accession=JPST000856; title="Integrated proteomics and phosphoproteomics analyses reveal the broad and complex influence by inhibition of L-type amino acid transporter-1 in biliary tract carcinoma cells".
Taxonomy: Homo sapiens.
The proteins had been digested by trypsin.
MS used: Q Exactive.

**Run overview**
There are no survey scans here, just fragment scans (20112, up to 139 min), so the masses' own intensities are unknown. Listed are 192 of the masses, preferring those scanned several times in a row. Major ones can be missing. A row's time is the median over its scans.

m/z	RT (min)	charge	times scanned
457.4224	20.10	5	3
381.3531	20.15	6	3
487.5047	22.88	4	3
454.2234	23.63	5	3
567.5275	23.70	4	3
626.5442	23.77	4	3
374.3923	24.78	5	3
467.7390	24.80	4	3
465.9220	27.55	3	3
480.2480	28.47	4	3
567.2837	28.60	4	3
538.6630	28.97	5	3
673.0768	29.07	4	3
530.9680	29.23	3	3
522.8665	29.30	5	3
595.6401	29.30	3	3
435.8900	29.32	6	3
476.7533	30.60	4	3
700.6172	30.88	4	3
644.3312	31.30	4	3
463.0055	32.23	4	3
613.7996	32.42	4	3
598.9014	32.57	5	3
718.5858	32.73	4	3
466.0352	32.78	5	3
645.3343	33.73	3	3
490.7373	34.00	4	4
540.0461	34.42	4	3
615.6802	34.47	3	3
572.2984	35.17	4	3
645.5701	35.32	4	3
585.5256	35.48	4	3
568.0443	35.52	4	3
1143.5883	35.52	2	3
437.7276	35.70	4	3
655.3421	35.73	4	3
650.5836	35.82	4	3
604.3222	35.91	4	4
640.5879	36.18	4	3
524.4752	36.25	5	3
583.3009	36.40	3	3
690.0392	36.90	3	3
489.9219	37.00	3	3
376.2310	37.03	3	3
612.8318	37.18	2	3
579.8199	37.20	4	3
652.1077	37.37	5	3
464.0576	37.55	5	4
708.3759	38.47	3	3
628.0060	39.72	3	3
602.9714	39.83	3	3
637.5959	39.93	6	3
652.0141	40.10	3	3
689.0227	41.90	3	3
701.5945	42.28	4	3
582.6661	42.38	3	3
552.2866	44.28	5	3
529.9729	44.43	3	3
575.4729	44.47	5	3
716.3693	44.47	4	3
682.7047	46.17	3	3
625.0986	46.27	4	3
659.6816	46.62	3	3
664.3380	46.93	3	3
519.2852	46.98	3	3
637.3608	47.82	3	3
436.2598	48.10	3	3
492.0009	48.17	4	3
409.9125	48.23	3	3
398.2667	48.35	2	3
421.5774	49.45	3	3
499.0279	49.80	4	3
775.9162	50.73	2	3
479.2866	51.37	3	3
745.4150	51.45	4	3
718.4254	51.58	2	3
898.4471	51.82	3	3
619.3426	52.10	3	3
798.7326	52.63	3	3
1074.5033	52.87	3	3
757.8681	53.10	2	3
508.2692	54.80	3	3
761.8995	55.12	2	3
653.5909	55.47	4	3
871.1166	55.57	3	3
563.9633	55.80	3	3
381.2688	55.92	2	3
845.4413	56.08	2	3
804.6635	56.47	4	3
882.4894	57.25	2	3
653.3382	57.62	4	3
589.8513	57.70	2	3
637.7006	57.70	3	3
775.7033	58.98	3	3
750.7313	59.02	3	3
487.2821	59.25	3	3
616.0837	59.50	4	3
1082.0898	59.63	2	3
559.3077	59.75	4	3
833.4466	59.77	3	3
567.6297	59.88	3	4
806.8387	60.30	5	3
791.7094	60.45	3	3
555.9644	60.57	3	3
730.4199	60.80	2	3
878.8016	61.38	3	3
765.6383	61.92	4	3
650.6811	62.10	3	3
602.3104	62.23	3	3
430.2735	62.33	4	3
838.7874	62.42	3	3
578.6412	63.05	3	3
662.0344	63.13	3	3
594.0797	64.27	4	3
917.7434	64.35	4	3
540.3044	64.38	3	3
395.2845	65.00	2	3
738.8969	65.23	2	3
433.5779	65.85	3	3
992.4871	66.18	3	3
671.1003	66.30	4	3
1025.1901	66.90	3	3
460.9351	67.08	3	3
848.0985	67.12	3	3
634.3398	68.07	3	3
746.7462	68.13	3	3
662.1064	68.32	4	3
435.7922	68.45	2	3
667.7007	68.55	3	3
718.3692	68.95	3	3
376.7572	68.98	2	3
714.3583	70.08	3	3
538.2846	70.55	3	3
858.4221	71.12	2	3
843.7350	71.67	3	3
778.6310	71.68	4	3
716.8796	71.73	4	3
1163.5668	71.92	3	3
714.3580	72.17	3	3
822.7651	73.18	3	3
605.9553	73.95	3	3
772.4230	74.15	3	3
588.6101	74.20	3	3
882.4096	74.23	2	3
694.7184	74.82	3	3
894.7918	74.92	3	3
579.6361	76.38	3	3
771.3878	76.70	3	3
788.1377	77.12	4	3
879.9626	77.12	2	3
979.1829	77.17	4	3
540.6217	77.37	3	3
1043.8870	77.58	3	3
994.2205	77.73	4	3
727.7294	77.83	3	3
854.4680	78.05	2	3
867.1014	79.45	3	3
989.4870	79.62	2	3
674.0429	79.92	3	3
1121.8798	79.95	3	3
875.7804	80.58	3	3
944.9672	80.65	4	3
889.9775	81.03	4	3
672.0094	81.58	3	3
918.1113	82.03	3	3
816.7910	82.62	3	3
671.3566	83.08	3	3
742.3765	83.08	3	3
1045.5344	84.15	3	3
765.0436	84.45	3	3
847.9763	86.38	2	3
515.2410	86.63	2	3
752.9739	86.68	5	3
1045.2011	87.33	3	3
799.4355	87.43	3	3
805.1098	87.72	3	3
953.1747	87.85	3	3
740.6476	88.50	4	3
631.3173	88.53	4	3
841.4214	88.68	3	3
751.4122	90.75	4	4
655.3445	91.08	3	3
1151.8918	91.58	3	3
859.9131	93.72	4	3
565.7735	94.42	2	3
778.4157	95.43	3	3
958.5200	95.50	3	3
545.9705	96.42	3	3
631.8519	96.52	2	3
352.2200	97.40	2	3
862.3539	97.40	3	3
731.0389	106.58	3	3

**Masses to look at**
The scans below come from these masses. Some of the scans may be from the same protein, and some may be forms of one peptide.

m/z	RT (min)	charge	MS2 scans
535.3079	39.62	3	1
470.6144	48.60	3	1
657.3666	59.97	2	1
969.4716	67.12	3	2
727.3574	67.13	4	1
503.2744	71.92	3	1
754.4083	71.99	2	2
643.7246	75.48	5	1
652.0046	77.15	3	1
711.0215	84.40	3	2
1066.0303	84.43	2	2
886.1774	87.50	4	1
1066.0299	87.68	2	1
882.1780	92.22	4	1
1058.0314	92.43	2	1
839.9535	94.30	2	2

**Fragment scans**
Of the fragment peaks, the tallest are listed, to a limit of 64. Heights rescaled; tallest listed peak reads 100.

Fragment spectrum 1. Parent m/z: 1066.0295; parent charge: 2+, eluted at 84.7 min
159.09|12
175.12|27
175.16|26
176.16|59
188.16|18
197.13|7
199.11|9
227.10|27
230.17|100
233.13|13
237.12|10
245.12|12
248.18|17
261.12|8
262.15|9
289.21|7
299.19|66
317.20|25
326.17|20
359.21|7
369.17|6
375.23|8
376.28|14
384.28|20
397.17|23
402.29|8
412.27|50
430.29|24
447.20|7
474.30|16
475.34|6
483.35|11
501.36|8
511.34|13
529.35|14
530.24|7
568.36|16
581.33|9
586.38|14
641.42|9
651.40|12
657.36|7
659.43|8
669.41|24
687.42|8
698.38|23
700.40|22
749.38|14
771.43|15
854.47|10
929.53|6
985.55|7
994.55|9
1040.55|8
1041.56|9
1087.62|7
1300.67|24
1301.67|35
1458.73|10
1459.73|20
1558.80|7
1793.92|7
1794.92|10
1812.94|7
Proposed peptide: (+229.16)-S(+79.97)LVGTPYWM(+15.99)APEVISR
Posterior probability: 50%
Next best: (+229.16)-SLVGT(+79.97)PYWM(+15.99)APEVISR, probability 45%
Protein: Serine/threonine-protein kinase PAK 6 (PAK6, Q9NQU5) (or a close relative)
Annotated peaks, taking the likeliest candidate: 159.09 -> immonium W, 175.12 -> y1, 230.17 -> whole tag, 245.12 -> y2-NH3, 262.15 -> y2, 326.17 -> internal-PEV, 369.17 -> a1, 375.23 -> y3, 397.17 -> b1, 412.27 -> b2-H3PO4, 447.20 -> internal-PYW, 474.30 -> y4, 511.34 -> b3-H3PO4, 568.36 -> b4-H3PO4, 581.33 -> a3, 669.41 -> b5-H3PO4, 700.40 -> y6, 749.38 -> b5-H2O, 771.43 -> y7, 854.47 -> y8-CH4SO, 929.53 -> b7-H3PO4, 1040.55 -> y9-CH4SO, 1041.56 -> y9-CH4SO M+1, 1300.67 -> y11-CH4SO, 1301.67 -> y11-CH4SO M+1, 1458.73 -> y13-CH4SO

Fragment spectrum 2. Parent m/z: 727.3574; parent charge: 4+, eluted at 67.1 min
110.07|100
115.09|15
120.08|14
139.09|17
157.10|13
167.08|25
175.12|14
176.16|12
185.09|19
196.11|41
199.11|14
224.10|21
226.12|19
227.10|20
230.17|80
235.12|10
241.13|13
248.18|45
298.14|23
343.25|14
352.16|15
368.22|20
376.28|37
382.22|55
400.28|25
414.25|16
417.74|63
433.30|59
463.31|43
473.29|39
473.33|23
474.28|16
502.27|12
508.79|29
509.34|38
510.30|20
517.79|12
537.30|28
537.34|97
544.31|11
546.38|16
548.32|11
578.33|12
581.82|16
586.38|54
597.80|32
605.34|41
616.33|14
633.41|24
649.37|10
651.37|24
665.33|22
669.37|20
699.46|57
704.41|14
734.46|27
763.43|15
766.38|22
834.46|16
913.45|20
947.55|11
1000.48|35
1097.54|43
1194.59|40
Proposed peptide: (+229.16)-LGHPEALSAGTGS(+79.97)PQPPSFTYAQQR
Posterior probability: 75%
Next best: (+229.16)-LGHPEALSAGT(+79.97)GSPQPPSFTYAQQR, probability 10%; (+229.16)-LGHPEALS(+79.97)AGTGSPQPPSFTYAQQR, probability 10%
Protein: Zyxin (ZYX, Q15942)
Annotated peaks, taking the likeliest candidate: 110.07 -> immonium H, 120.08 -> immonium F, 157.10 -> internal-PS-CO, 167.08 -> internal-PS-H2O, 175.12 -> y1, 185.09 -> internal-PS, 199.11 -> internal-PE-CO, 226.12 -> internal-PQ, 227.10 -> internal-PE, 230.17 -> whole tag, 235.12 -> internal-HP, 298.14 -> internal-PEA, 343.25 -> b1, 382.22 -> b5²⁺, 400.28 -> b2, 417.74 -> b6²⁺, 474.28 -> b7²⁺, 502.27 -> y4, 508.79 -> b8-H2O²⁺, 509.34 -> a3, 517.79 -> b8²⁺, 537.34 -> b3, 544.31 -> b9-H2O²⁺, 581.82 -> b10²⁺, 597.80 -> y10²⁺, 665.33 -> y5, 763.43 -> b5, 766.38 -> y6, 834.46 -> b6, 913.45 -> y7, 947.55 -> b7, 1000.48 -> y8, 1097.54 -> y9, 1194.59 -> y10

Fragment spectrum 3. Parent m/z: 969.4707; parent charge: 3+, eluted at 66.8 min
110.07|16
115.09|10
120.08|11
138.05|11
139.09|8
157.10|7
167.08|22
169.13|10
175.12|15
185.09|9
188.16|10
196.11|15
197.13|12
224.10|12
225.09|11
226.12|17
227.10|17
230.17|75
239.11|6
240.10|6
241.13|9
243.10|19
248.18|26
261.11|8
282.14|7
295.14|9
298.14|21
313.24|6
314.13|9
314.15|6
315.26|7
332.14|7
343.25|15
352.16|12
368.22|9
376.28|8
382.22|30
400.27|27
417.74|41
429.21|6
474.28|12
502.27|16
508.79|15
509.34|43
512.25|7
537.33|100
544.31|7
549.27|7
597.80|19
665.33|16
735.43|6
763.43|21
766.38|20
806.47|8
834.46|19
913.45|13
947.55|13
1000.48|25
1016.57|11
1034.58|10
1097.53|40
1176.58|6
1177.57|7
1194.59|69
Proposed peptide: (+229.16)-LGHPEALS(+79.97)AGTGSPQPPSFTYAQQR
Posterior probability: 60%
Next best: (+229.16)-LGHPEALSAGTGS(+79.97)PQPPSFTYAQQR, probability 30%; (+229.16)-LGHPEALSAGT(+79.97)GSPQPPSFTYAQQR, probability 10%
Protein: Zyxin (ZYX, Q15942)
Annotated peaks, taking the likeliest candidate: 110.07 -> immonium H, 120.08 -> immonium F, 157.10 -> internal-SP-CO, 167.08 -> internal-SP-H2O, 175.12 -> y1, 185.09 -> internal-SP, 226.12 -> internal-PQ, 227.10 -> internal-PE, 230.17 -> whole tag, 282.14 -> internal-PPS, 298.14 -> internal-PEA, 315.26 -> a1, 343.25 -> b1, 382.22 -> b5²⁺, 400.27 -> b2, 417.74 -> b6²⁺, 429.21 -> internal-PPSF, 474.28 -> b7²⁺, 502.27 -> y4, 508.79 -> b8-H3PO4²⁺, 509.34 -> a3, 537.33 -> b3, 544.31 -> b9-H3PO4²⁺, 549.27 -> y9²⁺, 597.80 -> y10²⁺, 665.33 -> y5, 735.43 -> a5, 763.43 -> b5, 766.38 -> y6, 806.47 -> a6, 834.46 -> b6, 913.45 -> y7, 947.55 -> b7, 1000.48 -> y8, 1016.57 -> b8-H3PO4, 1097.53 -> y9, 1176.58 -> y10-H2O, 1177.57 -> y10-NH3, 1194.59 -> y10

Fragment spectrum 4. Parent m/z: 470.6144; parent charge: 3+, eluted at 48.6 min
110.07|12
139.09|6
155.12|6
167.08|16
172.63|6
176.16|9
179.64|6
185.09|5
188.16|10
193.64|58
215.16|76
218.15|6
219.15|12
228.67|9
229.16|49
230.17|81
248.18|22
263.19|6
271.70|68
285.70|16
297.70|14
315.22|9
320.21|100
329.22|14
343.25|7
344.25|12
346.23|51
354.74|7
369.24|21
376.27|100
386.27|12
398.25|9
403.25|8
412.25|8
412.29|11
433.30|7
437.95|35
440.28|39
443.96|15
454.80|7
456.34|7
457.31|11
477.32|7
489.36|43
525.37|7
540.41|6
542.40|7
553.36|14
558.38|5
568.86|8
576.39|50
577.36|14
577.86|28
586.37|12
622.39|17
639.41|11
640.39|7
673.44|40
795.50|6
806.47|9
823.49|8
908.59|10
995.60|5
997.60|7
Proposed peptide: (+229.16)-RAIS(+79.97)PSIK(+229.16)
Posterior probability: 99%
Protein: Integrator complex subunit 1 (INTS1, Q8N201)
Annotated peaks: 167.08 -> internal-PS-H2O, 185.09 -> internal-PS, 193.64 -> b1²⁺, 229.16 -> b2²⁺, 230.17 -> whole tag, 285.70 -> b3²⁺, 320.21 -> b4-H3PO4²⁺, 376.27 -> y1, 386.27 -> b1, 412.25 -> b6-H3PO4²⁺, 437.95 -> prec-H3PO4³⁺, 440.28 -> b2-NH3, 457.31 -> b2, 489.36 -> y2, 542.40 -> a3, 553.36 -> b3-NH3, 558.38 -> y3-H2O, 576.39 -> y3, 639.41 -> b4-H3PO4, 673.44 -> y4, 823.49 -> b6-H3PO4

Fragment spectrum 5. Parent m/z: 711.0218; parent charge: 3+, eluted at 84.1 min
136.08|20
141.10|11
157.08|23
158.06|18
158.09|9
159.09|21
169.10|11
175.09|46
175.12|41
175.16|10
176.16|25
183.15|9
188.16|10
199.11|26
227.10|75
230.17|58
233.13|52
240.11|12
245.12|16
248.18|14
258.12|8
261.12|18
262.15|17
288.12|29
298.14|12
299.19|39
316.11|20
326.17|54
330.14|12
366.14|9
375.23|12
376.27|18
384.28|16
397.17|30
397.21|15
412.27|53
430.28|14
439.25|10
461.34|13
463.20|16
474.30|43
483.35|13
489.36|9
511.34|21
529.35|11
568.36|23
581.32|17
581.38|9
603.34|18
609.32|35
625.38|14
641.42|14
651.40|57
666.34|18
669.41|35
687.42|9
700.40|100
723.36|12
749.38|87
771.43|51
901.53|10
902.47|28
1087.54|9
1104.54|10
Proposed peptide: (+229.16)-S(+79.97)LVGTPYWM(+15.99)APEVISR
Posterior probability: 95%
Protein: Serine/threonine-protein kinase PAK 6 (PAK6, Q9NQU5) (or a close relative)
Annotated peaks: 136.08 -> immonium Y, 141.10 -> internal-AP-CO, 158.09 -> y1-NH3, 159.09 -> immonium W, 169.10 -> internal-AP, 175.12 -> y1, 199.11 -> internal-TP, 227.10 -> internal-PE, 230.17 -> whole tag, 233.13 -> internal-PY-CO, 245.12 -> y2-NH3, 261.12 -> internal-PY, 262.15 -> y2, 298.14 -> internal-APE, 326.17 -> internal-PEV, 375.23 -> y3, 397.17 -> b1, 397.21 -> internal-APEV, 412.27 -> b2-H3PO4, 439.25 -> internal-PEVI, 474.30 -> y4, 511.34 -> b3-H3PO4, 568.36 -> b4-H3PO4, 581.32 -> a3, 603.34 -> y5, 609.32 -> b3, 666.34 -> b4, 669.41 -> b5-H3PO4, 700.40 -> y6, 749.38 -> b5-H2O, 771.43 -> y7, 1104.54 -> y9

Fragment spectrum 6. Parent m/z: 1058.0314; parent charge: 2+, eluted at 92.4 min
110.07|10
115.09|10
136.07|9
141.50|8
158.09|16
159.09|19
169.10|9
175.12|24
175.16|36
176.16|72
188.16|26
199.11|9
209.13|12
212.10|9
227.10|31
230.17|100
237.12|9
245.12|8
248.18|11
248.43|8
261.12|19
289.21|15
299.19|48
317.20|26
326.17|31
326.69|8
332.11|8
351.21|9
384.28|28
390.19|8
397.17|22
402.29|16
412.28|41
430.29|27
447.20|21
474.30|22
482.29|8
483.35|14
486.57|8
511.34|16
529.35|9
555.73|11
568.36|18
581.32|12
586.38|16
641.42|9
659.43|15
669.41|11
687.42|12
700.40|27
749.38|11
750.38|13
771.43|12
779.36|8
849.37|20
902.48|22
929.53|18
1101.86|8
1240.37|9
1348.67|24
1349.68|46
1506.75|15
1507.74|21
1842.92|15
Relative to scan 5, this peptide measures about 16.00 Da lighter. The peaks in common include that scan's b1, y1, y4, y6 and y7.
Proposed peptide: (+229.16)-S(+79.97)LVGTPYWMAPEVISR
Posterior probability: 95%
Next best: (+229.16)-SLVGT(+79.97)PYWMAPEVISR, probability 5%
Protein: Serine/threonine-protein kinase PAK 6 (PAK6, Q9NQU5) (or a close relative)
Annotated peaks, taking the likeliest candidate: 136.07 -> immonium Y, 158.09 -> y1-NH3, 159.09 -> immonium W, 175.12 -> y1, 230.17 -> whole tag, 245.12 -> y2-NH3, 326.17 -> internal-PEV, 397.17 -> b1, 412.28 -> b2-H3PO4, 447.20 -> internal-PYW, 474.30 -> y4, 511.34 -> b3-H3PO4, 568.36 -> b4-H3PO4, 581.32 -> a3, 669.41 -> b5-H3PO4, 700.40 -> y6, 749.38 -> b5-H2O, 771.43 -> y7, 902.48 -> y8, 929.53 -> b7-H3PO4, 1348.67 -> y11, 1506.75 -> y13, 1507.74 -> y13 M+1

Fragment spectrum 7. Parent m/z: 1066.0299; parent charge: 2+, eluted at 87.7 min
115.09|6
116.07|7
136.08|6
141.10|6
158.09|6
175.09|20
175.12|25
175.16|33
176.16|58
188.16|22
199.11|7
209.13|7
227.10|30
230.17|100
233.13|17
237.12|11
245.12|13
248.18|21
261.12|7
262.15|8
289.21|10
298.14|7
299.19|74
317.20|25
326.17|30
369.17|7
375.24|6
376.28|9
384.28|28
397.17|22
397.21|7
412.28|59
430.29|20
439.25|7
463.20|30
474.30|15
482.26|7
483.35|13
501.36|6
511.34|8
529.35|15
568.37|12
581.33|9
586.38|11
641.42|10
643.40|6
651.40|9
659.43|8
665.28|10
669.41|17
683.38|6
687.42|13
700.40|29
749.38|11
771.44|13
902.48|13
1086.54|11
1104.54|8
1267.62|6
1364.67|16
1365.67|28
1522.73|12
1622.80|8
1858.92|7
The same neutral mass as scan 5, in a different charge state, but 4 min later. Shared peaks include scan 5's b1, y1, y2, y3, y4, y6, y7 and y9.
Proposed peptide: (+229.16)-S(+79.97)LVGTPYWM(+15.99)APEVISR
Posterior probability: 80%
Next best: (+229.16)-SLVGT(+79.97)PYWM(+15.99)APEVISR, probability 15%
Protein: Serine/threonine-protein kinase PAK 6 (PAK6, Q9NQU5) (or a close relative)
Annotated peaks, taking the likeliest candidate: 136.08 -> immonium Y, 158.09 -> y1-NH3, 175.12 -> y1, 230.17 -> whole tag, 245.12 -> y2-NH3, 262.15 -> y2, 298.14 -> internal-APE, 326.17 -> internal-PEV, 369.17 -> a1, 375.24 -> y3, 397.17 -> b1, 397.21 -> internal-APEV, 412.28 -> b2-H3PO4, 439.25 -> internal-PEVI, 474.30 -> y4, 482.26 -> a2, 511.34 -> b3-H3PO4, 568.37 -> b4-H3PO4, 581.33 -> a3, 665.28 -> internal-PYWM(+15.99)A, 669.41 -> b5-H3PO4, 683.38 -> y6-NH3, 700.40 -> y6, 749.38 -> b5-H2O, 771.44 -> y7, 1086.54 -> y9-H2O, 1104.54 -> y9, 1267.62 -> y10, 1364.67 -> y11, 1522.73 -> y13

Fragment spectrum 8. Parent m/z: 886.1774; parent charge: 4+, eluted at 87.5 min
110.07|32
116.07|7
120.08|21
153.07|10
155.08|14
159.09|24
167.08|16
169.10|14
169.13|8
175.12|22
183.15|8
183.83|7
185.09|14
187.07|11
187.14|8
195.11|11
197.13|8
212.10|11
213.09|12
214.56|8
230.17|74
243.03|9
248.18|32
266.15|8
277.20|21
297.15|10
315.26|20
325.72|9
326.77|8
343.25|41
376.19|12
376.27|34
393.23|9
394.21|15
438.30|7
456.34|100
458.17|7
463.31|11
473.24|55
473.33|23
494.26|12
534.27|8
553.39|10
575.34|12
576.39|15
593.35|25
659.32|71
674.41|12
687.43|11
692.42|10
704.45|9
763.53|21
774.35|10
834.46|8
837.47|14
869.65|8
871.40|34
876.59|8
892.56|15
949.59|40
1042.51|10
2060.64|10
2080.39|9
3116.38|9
Proposed peptide: (+229.16)-ILPPLEGPPAQAS(+79.97)PSSTM(+15.99)LGEGSQPDWPGGSR
Posterior probability: 50%
Next best: (+229.16)-ILPPLEGPPAQASPSSTM(+15.99)LGEGS(+79.97)QPDWPGGSR, probability 15%; (+229.16)-ILPPLEGPPAQASPS(+79.97)STM(+15.99)LGEGSQPDWPGGSR, probability 10%; (+229.16)-ILPPLEGPPAQASPSS(+79.97)TM(+15.99)LGEGSQPDWPGGSR, probability 10%; anything else, probability 15%
Protein: E3 ubiquitin-protein ligase Jade-2 (JADE2, Q9NQC1)
Annotated peaks, taking the likeliest candidate: 155.08 -> internal-GP, 159.09 -> immonium W, 167.08 -> internal-PS-H2O, 169.10 -> internal-PA, 175.12 -> y1, 185.09 -> internal-PS, 187.07 -> internal-EG, 195.11 -> internal-PP, 212.10 -> internal-PGG, 213.09 -> internal-PD, 230.17 -> whole tag, 266.15 -> internal-PPA, 297.15 -> internal-PAQ, 315.26 -> a1, 343.25 -> b1, 376.19 -> y4, 394.21 -> internal-PPAQ, 456.34 -> b2, 473.24 -> y5, 494.26 -> internal-PPLEG, 553.39 -> b3, 659.32 -> y6, 763.53 -> b5, 774.35 -> y7, 871.40 -> y8, 892.56 -> b6, 949.59 -> b7

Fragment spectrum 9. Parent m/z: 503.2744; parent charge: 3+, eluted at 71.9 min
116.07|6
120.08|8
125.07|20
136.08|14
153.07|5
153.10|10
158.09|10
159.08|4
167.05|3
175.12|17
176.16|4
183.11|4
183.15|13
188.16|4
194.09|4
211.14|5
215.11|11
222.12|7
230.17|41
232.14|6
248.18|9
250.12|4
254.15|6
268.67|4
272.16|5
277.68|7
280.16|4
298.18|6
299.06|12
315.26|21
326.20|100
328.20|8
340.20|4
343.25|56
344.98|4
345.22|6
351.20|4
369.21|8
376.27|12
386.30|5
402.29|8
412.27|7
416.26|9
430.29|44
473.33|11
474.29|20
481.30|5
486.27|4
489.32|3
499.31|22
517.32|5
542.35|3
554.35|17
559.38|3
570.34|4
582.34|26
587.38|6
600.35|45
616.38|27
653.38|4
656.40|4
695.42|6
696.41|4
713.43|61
Proposed peptide: (+229.16)-LSST(+79.97)PPLSALGR
Posterior probability: 98%
Protein: Integrator complex subunit 1 (INTS1, Q8N201)
Annotated peaks: 158.09 -> y1-NH3, 159.08 -> internal-SA, 175.12 -> y1, 183.15 -> internal-PL-CO, 211.14 -> internal-PL, 215.11 -> y2-NH3, 230.17 -> whole tag, 232.14 -> y2, 254.15 -> internal-LSA-H2O, 272.16 -> internal-LSA, 280.16 -> internal-PLS-H2O, 298.18 -> internal-PLS, 315.26 -> a1, 328.20 -> y3-NH3, 343.25 -> b1, 345.22 -> y3, 369.21 -> internal-PLSA, 402.29 -> a2, 412.27 -> b2-H2O, 416.26 -> y4, 430.29 -> b2, 486.27 -> y5-NH3, 489.32 -> a3, 499.31 -> b3-H2O, 517.32 -> b3, 600.35 -> b4-H3PO4, 616.38 -> y6, 695.42 -> y7-H2O, 696.41 -> y7-NH3, 713.43 -> y7

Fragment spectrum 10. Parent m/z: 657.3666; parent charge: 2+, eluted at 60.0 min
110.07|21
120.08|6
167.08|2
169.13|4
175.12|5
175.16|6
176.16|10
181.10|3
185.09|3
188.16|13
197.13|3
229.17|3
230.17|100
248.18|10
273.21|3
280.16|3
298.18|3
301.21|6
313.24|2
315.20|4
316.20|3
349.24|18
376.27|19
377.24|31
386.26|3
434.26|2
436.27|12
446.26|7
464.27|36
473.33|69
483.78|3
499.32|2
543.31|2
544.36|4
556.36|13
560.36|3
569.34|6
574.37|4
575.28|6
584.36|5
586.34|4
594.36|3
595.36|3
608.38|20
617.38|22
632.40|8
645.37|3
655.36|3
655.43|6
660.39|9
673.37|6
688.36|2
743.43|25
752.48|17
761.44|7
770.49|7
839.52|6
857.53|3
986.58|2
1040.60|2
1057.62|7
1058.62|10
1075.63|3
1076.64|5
Proposed peptide: (+229.16)-FSPVT(+79.97)PK(+229.16)
Posterior probability: 99%
Protein: Zyxin (ZYX, Q15942)
Annotated peaks: 120.08 -> immonium F, 167.08 -> internal-SP-H2O, 169.13 -> internal-PV-CO, 185.09 -> internal-SP, 197.13 -> internal-PV, 230.17 -> whole tag, 349.24 -> a1, 376.27 -> y1, 377.24 -> b1, 436.27 -> a2, 446.26 -> b2-H2O, 464.27 -> b2, 473.33 -> y2, 543.31 -> b3-H2O, 556.36 -> y3-H3PO4, 608.38 -> prec-H3PO4²⁺, 632.40 -> a4, 655.43 -> y4-H3PO4, 660.39 -> b4, 743.43 -> b5-H3PO4, 752.48 -> y5-H3PO4, 839.52 -> y6-H3PO4

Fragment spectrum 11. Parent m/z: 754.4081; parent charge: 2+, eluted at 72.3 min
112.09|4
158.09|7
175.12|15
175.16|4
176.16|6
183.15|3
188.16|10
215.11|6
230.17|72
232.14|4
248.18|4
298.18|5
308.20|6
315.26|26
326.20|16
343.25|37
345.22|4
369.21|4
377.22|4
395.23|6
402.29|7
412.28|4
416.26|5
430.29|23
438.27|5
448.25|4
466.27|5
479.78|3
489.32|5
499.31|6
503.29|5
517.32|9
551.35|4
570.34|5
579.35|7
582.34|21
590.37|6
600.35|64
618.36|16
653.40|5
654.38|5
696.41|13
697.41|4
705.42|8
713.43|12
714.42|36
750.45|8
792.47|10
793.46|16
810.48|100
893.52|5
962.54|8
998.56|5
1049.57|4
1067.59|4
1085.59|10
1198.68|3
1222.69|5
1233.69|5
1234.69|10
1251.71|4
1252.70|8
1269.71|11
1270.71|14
The same neutral mass as scan 9, in a different charge state and at about the same time. Recurring here: scan 9's b1, b2, b3, y1, y2, y3, y4 and y7.
Proposed peptide: (+229.16)-LSST(+79.97)PPLSALGR
Posterior probability: 98%
Protein: Integrator complex subunit 1 (INTS1, Q8N201)
Annotated peaks: 112.09 -> immonium R-NH3, 158.09 -> y1-NH3, 175.12 -> y1, 215.11 -> y2-NH3, 230.17 -> whole tag, 232.14 -> y2, 298.18 -> internal-PLS, 308.20 -> internal-PPL, 315.26 -> a1, 343.25 -> b1, 345.22 -> y3, 369.21 -> internal-PLSA, 395.23 -> internal-PPLS, 402.29 -> a2, 412.28 -> b2-H2O, 416.26 -> y4, 430.29 -> b2, 466.27 -> internal-PPLSA, 489.32 -> a3, 499.31 -> b3-H2O, 503.29 -> y5, 517.32 -> b3, 579.35 -> internal-PPLSAL, 600.35 -> b4-H3PO4, 697.41 -> b5-H3PO4, 705.42 -> prec-H3PO4²⁺, 713.43 -> y7, 792.47 -> y8-H2O, 793.46 -> y8-NH3, 810.48 -> y8, 893.52 -> y9-H3PO4, 1067.59 -> y11-H3PO4

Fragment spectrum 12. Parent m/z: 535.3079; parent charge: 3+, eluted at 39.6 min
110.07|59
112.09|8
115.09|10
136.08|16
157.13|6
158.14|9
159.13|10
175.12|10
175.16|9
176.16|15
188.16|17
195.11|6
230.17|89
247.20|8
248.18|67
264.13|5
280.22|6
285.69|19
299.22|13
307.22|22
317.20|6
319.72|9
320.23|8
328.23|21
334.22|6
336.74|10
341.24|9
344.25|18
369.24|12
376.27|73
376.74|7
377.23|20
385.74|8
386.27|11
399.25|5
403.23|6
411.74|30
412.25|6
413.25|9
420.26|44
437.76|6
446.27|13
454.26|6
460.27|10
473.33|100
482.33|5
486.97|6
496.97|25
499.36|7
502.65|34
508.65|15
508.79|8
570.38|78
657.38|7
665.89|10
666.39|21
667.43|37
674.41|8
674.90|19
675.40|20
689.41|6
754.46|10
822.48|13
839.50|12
Proposed peptide: (+229.16)-RLRDS(+79.97)PPPK(+229.16)
Posterior probability: 99%
Protein: Serine/threonine-protein kinase PAK 6 (PAK6, Q9NQU5)
Annotated peaks: 112.09 -> immonium R-NH3, 195.11 -> internal-PP, 230.17 -> whole tag, 285.69 -> y3²⁺, 319.72 -> b3-NH3²⁺, 328.23 -> b3²⁺, 334.22 -> y4²⁺, 376.27 -> y1, 376.74 -> b4-H2O²⁺, 377.23 -> b4-NH3²⁺, 385.74 -> b4²⁺, 386.27 -> b1, 420.26 -> b5-H3PO4²⁺, 473.33 -> y2, 482.33 -> b2-NH3, 499.36 -> b2, 502.65 -> prec-H3PO4³⁺, 570.38 -> y3, 667.43 -> y4, 839.50 -> b5-H3PO4

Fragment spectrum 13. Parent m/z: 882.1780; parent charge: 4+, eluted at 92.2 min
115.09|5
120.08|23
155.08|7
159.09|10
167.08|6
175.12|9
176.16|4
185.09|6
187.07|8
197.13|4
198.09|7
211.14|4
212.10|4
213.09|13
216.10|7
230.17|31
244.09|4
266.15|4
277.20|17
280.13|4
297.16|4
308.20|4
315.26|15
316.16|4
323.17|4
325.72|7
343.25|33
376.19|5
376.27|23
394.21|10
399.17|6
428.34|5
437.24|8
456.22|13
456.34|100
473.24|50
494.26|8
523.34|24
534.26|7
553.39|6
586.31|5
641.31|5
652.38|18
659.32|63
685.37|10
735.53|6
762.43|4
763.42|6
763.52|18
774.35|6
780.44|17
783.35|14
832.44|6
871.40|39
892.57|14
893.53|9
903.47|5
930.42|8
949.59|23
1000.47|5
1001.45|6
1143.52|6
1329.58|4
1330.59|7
Proposed peptide: (+229.16)-ILPPLEGPPAQAS(+79.97)PSSTMLGEGSQPDWPGGSR
Posterior probability: 60%
Next best: (+229.16)-ILPPLEGPPAQASPS(+79.97)STMLGEGSQPDWPGGSR, probability 10%; (+229.16)-ILPPLEGPPAQASPSS(+79.97)TMLGEGSQPDWPGGSR, probability 10%; (+229.16)-ILPPLEGPPAQASPSST(+79.97)MLGEGSQPDWPGGSR, probability 10%
Protein: E3 ubiquitin-protein ligase Jade-2 (JADE2, Q9NQC1)
Annotated peaks, taking the likeliest candidate: 155.08 -> internal-GP, 159.09 -> immonium W, 167.08 -> internal-PS-H2O, 175.12 -> y1, 185.09 -> internal-PS, 187.07 -> internal-EG, 198.09 -> internal-SQ-H2O, 211.14 -> internal-LP, 212.10 -> internal-PGG, 213.09 -> internal-PD, 216.10 -> internal-SQ, 230.17 -> whole tag, 244.09 -> internal-GEG, 266.15 -> internal-PPA, 297.16 -> internal-PAQ, 308.20 -> internal-LPP, 315.26 -> a1, 323.17 -> internal-GPPA, 343.25 -> b1, 376.19 -> y4, 394.21 -> internal-PPAQ, 399.17 -> internal-PDW, 428.34 -> a2, 437.24 -> internal-PPLE, 456.22 -> y5-NH3, 456.34 -> b2, 473.24 -> y5, 494.26 -> internal-PPLEG, 553.39 -> b3, 641.31 -> y6-H2O, 659.32 -> y6, 735.53 -> a5, 763.52 -> b5, 774.35 -> y7, 871.40 -> y8, 892.57 -> b6, 949.59 -> b7, 1143.52 -> y11, 1329.58 -> y13, 1330.59 -> y13 M+1

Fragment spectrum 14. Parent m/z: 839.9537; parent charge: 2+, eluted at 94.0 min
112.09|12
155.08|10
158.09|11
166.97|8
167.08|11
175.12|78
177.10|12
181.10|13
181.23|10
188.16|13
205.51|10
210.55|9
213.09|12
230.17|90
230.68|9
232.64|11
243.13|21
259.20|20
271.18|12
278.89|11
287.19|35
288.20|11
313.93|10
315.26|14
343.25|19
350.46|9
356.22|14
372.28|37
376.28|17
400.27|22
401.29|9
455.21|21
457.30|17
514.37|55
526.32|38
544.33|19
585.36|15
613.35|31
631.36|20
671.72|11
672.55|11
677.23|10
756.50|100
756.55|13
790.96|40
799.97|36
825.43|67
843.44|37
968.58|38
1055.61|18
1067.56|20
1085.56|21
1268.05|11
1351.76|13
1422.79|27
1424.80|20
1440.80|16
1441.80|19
Proposed peptide: (+229.16)-GLGSS(+79.97)PDLELLLR
Posterior probability: 60%
Next best: (+229.16)-GLGS(+79.97)SPDLELLLR, probability 40%
Protein: Solute carrier family 35 member C2 (SLC35C2, Q9NQQ7)
Annotated peaks, taking the likeliest candidate: 112.09 -> immonium R-NH3, 158.09 -> y1-NH3, 175.12 -> y1, 213.09 -> internal-PD, 230.17 -> whole tag, 243.13 -> internal-LE, 259.20 -> a1, 271.18 -> y2-NH3, 287.19 -> b1, 288.20 -> y2, 356.22 -> internal-LEL, 372.28 -> a2, 400.27 -> b2, 401.29 -> y3, 455.21 -> internal-PDLE, 457.30 -> b3, 514.37 -> y4, 526.32 -> b4-H2O, 544.33 -> b4, 613.35 -> b5-H3PO4, 756.50 -> y6, 790.96 -> prec-H3PO4²⁺, 825.43 -> b7-H3PO4, 968.58 -> y8, 1067.56 -> b9-H3PO4

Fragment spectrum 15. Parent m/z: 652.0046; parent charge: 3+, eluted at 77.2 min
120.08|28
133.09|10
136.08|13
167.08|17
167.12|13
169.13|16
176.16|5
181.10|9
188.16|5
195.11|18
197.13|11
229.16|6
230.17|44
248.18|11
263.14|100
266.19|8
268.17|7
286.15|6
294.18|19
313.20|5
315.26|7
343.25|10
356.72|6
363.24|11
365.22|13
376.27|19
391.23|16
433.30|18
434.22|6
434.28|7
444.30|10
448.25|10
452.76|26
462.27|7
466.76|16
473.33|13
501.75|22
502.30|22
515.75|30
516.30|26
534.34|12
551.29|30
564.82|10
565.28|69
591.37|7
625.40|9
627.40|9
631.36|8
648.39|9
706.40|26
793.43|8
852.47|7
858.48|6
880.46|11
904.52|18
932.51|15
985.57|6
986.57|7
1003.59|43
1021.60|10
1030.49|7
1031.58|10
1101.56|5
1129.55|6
Proposed peptide: (+229.16)-ARVS(+79.97)SGYVPPPVATPF
Posterior probability: 90%
Next best: (+229.16)-ARVSS(+79.97)GYVPPPVATPF, probability 5%
Protein: Zyxin (ZYX, Q15942)
Annotated peaks, taking the likeliest candidate: 120.08 -> immonium F, 136.08 -> immonium Y, 229.16 -> b2²⁺, 230.17 -> whole tag, 263.14 -> y2, 268.17 -> internal-PVA, 294.18 -> internal-VPP, 313.20 -> b4-H3PO4²⁺, 356.72 -> b5-H3PO4²⁺, 365.22 -> internal-PPVA, 391.23 -> internal-VPPP, 434.22 -> b6²⁺, 462.27 -> internal-PPPVA, 466.76 -> b7-H3PO4²⁺, 515.75 -> b7²⁺, 516.30 -> b8-H3PO4²⁺, 564.82 -> b9-H3PO4²⁺, 565.28 -> b8²⁺, 625.40 -> b4-H3PO4, 932.51 -> b7-H3PO4, 1030.49 -> b7, 1031.58 -> b8-H3PO4, 1101.56 -> a8, 1129.55 -> b8

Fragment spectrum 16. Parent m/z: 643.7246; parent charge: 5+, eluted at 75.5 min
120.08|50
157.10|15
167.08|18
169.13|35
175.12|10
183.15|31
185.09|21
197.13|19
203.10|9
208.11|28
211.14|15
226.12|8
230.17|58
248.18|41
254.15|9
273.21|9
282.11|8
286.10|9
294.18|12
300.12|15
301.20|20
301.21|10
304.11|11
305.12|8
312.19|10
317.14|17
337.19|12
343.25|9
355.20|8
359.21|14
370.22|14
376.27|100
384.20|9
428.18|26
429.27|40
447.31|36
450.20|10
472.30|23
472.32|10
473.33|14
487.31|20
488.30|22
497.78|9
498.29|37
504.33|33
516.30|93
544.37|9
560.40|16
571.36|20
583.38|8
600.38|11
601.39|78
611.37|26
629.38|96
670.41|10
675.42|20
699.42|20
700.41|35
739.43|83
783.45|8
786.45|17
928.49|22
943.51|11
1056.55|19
Proposed peptide: (+229.16)-AQSLPSDQPVGTFSPLTTSDTSS(+79.97)PQK(+229.16)
Posterior probability: 50%
Next best: (+229.16)-AQSLPSDQPVGTFS(+79.97)PLTTSDTSSPQK(+229.16), probability 20%; anything else, probability 30%
Protein: Serine/threonine-protein kinase PAK 6 (PAK6, Q9NQU5), if the peptide is right
Annotated peaks, taking the likeliest candidate: 120.08 -> immonium F, 157.10 -> internal-VG, 167.08 -> internal-PS-H2O, 169.13 -> internal-PV-CO, 183.15 -> internal-LP-CO, 185.09 -> internal-PS, 197.13 -> internal-PV, 203.10 -> internal-TT, 211.14 -> internal-LP, 226.12 -> internal-QP, 230.17 -> whole tag, 254.15 -> internal-PVG, 273.21 -> a1, 282.11 -> internal-PSD-H2O, 286.10 -> internal-TSD-H2O, 294.18 -> internal-PLT-H2O, 300.12 -> internal-PSD, 301.20 -> y3²⁺, 301.21 -> b1, 304.11 -> internal-TSD, 312.19 -> internal-PLT, 355.20 -> internal-PVGT, 376.27 -> y1, 428.18 -> internal-PSDQ, 429.27 -> b2, 487.31 -> y2-NH3, 488.30 -> a3, 498.29 -> b3-H2O, 504.33 -> y2, 516.30 -> b3, 583.38 -> y3-H2O, 601.39 -> y3, 611.37 -> b4-H2O, 629.38 -> b4, 670.41 -> y4-H3PO4, 928.49 -> b7, 1056.55 -> b8

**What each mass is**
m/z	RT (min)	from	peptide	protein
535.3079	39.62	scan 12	(+229.16)-RLRDS(+79.97)PPPK(+229.16)	PAK6
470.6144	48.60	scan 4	(+229.16)-RAIS(+79.97)PSIK(+229.16)	INTS1
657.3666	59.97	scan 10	(+229.16)-FSPVT(+79.97)PK(+229.16)	ZYX
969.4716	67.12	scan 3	(+229.16)-LGHPEALS(+79.97)AGTGSPQPPSFTYAQQR (site uncertain)	ZYX
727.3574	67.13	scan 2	(+229.16)-LGHPEALSAGTGS(+79.97)PQPPSFTYAQQR (site uncertain)	ZYX
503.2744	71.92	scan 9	(+229.16)-LSST(+79.97)PPLSALGR	INTS1
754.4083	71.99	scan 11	(+229.16)-LSST(+79.97)PPLSALGR	INTS1
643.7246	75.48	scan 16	(+229.16)-AQSLPSDQPVGTFSPLTTSDTSS(+79.97)PQK(+229.16) (uncertain)	PAK6, if the peptide is right
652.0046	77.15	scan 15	(+229.16)-ARVS(+79.97)SGYVPPPVATPF (site uncertain)	ZYX
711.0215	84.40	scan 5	(+229.16)-S(+79.97)LVGTPYWM(+15.99)APEVISR	PAK6 (or a close relative)
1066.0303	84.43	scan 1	(+229.16)-S(+79.97)LVGTPYWM(+15.99)APEVISR (site uncertain)	PAK6 (or a close relative)
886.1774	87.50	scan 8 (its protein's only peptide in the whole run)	(+229.16)-ILPPLEGPPAQAS(+79.97)PSSTM(+15.99)LGEGSQPDWPGGSR (site uncertain)	JADE2 (rests on one peptide)
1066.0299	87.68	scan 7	(+229.16)-S(+79.97)LVGTPYWM(+15.99)APEVISR (site uncertain)	PAK6 (or a close relative)
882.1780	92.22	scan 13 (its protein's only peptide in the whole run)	(+229.16)-ILPPLEGPPAQAS(+79.97)PSSTMLGEGSQPDWPGGSR (site uncertain)	JADE2 (rests on one peptide)
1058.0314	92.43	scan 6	(+229.16)-S(+79.97)LVGTPYWMAPEVISR (site uncertain)	PAK6 (or a close relative)
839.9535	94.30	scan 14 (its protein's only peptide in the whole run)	(+229.16)-GLGSS(+79.97)PDLELLLR (site uncertain)	SLC35C2 (rests on one peptide)

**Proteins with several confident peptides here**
- Scans 1, 5, 6, 7 and 12: 2 peptides of Serine/threonine-protein kinase PAK 6 (PAK6, Q9NQU5). These scans cover residues 560-575 and 612-620 of its 681 residues. 1 of the peptides could also come from a close relative. Scan 16 may belong here too.
- Scans 2, 3, 10 and 15: 3 peptides of Zyxin (ZYX, Q15942). These scans cover residues 166-181, 266-272 and 296-320 of its 572 residues.
- Scans 4, 9 and 11: 2 peptides of Integrator complex subunit 1 (INTS1, Q8N201). These scans cover residues 80-91 and 101-108 of its 2190 residues.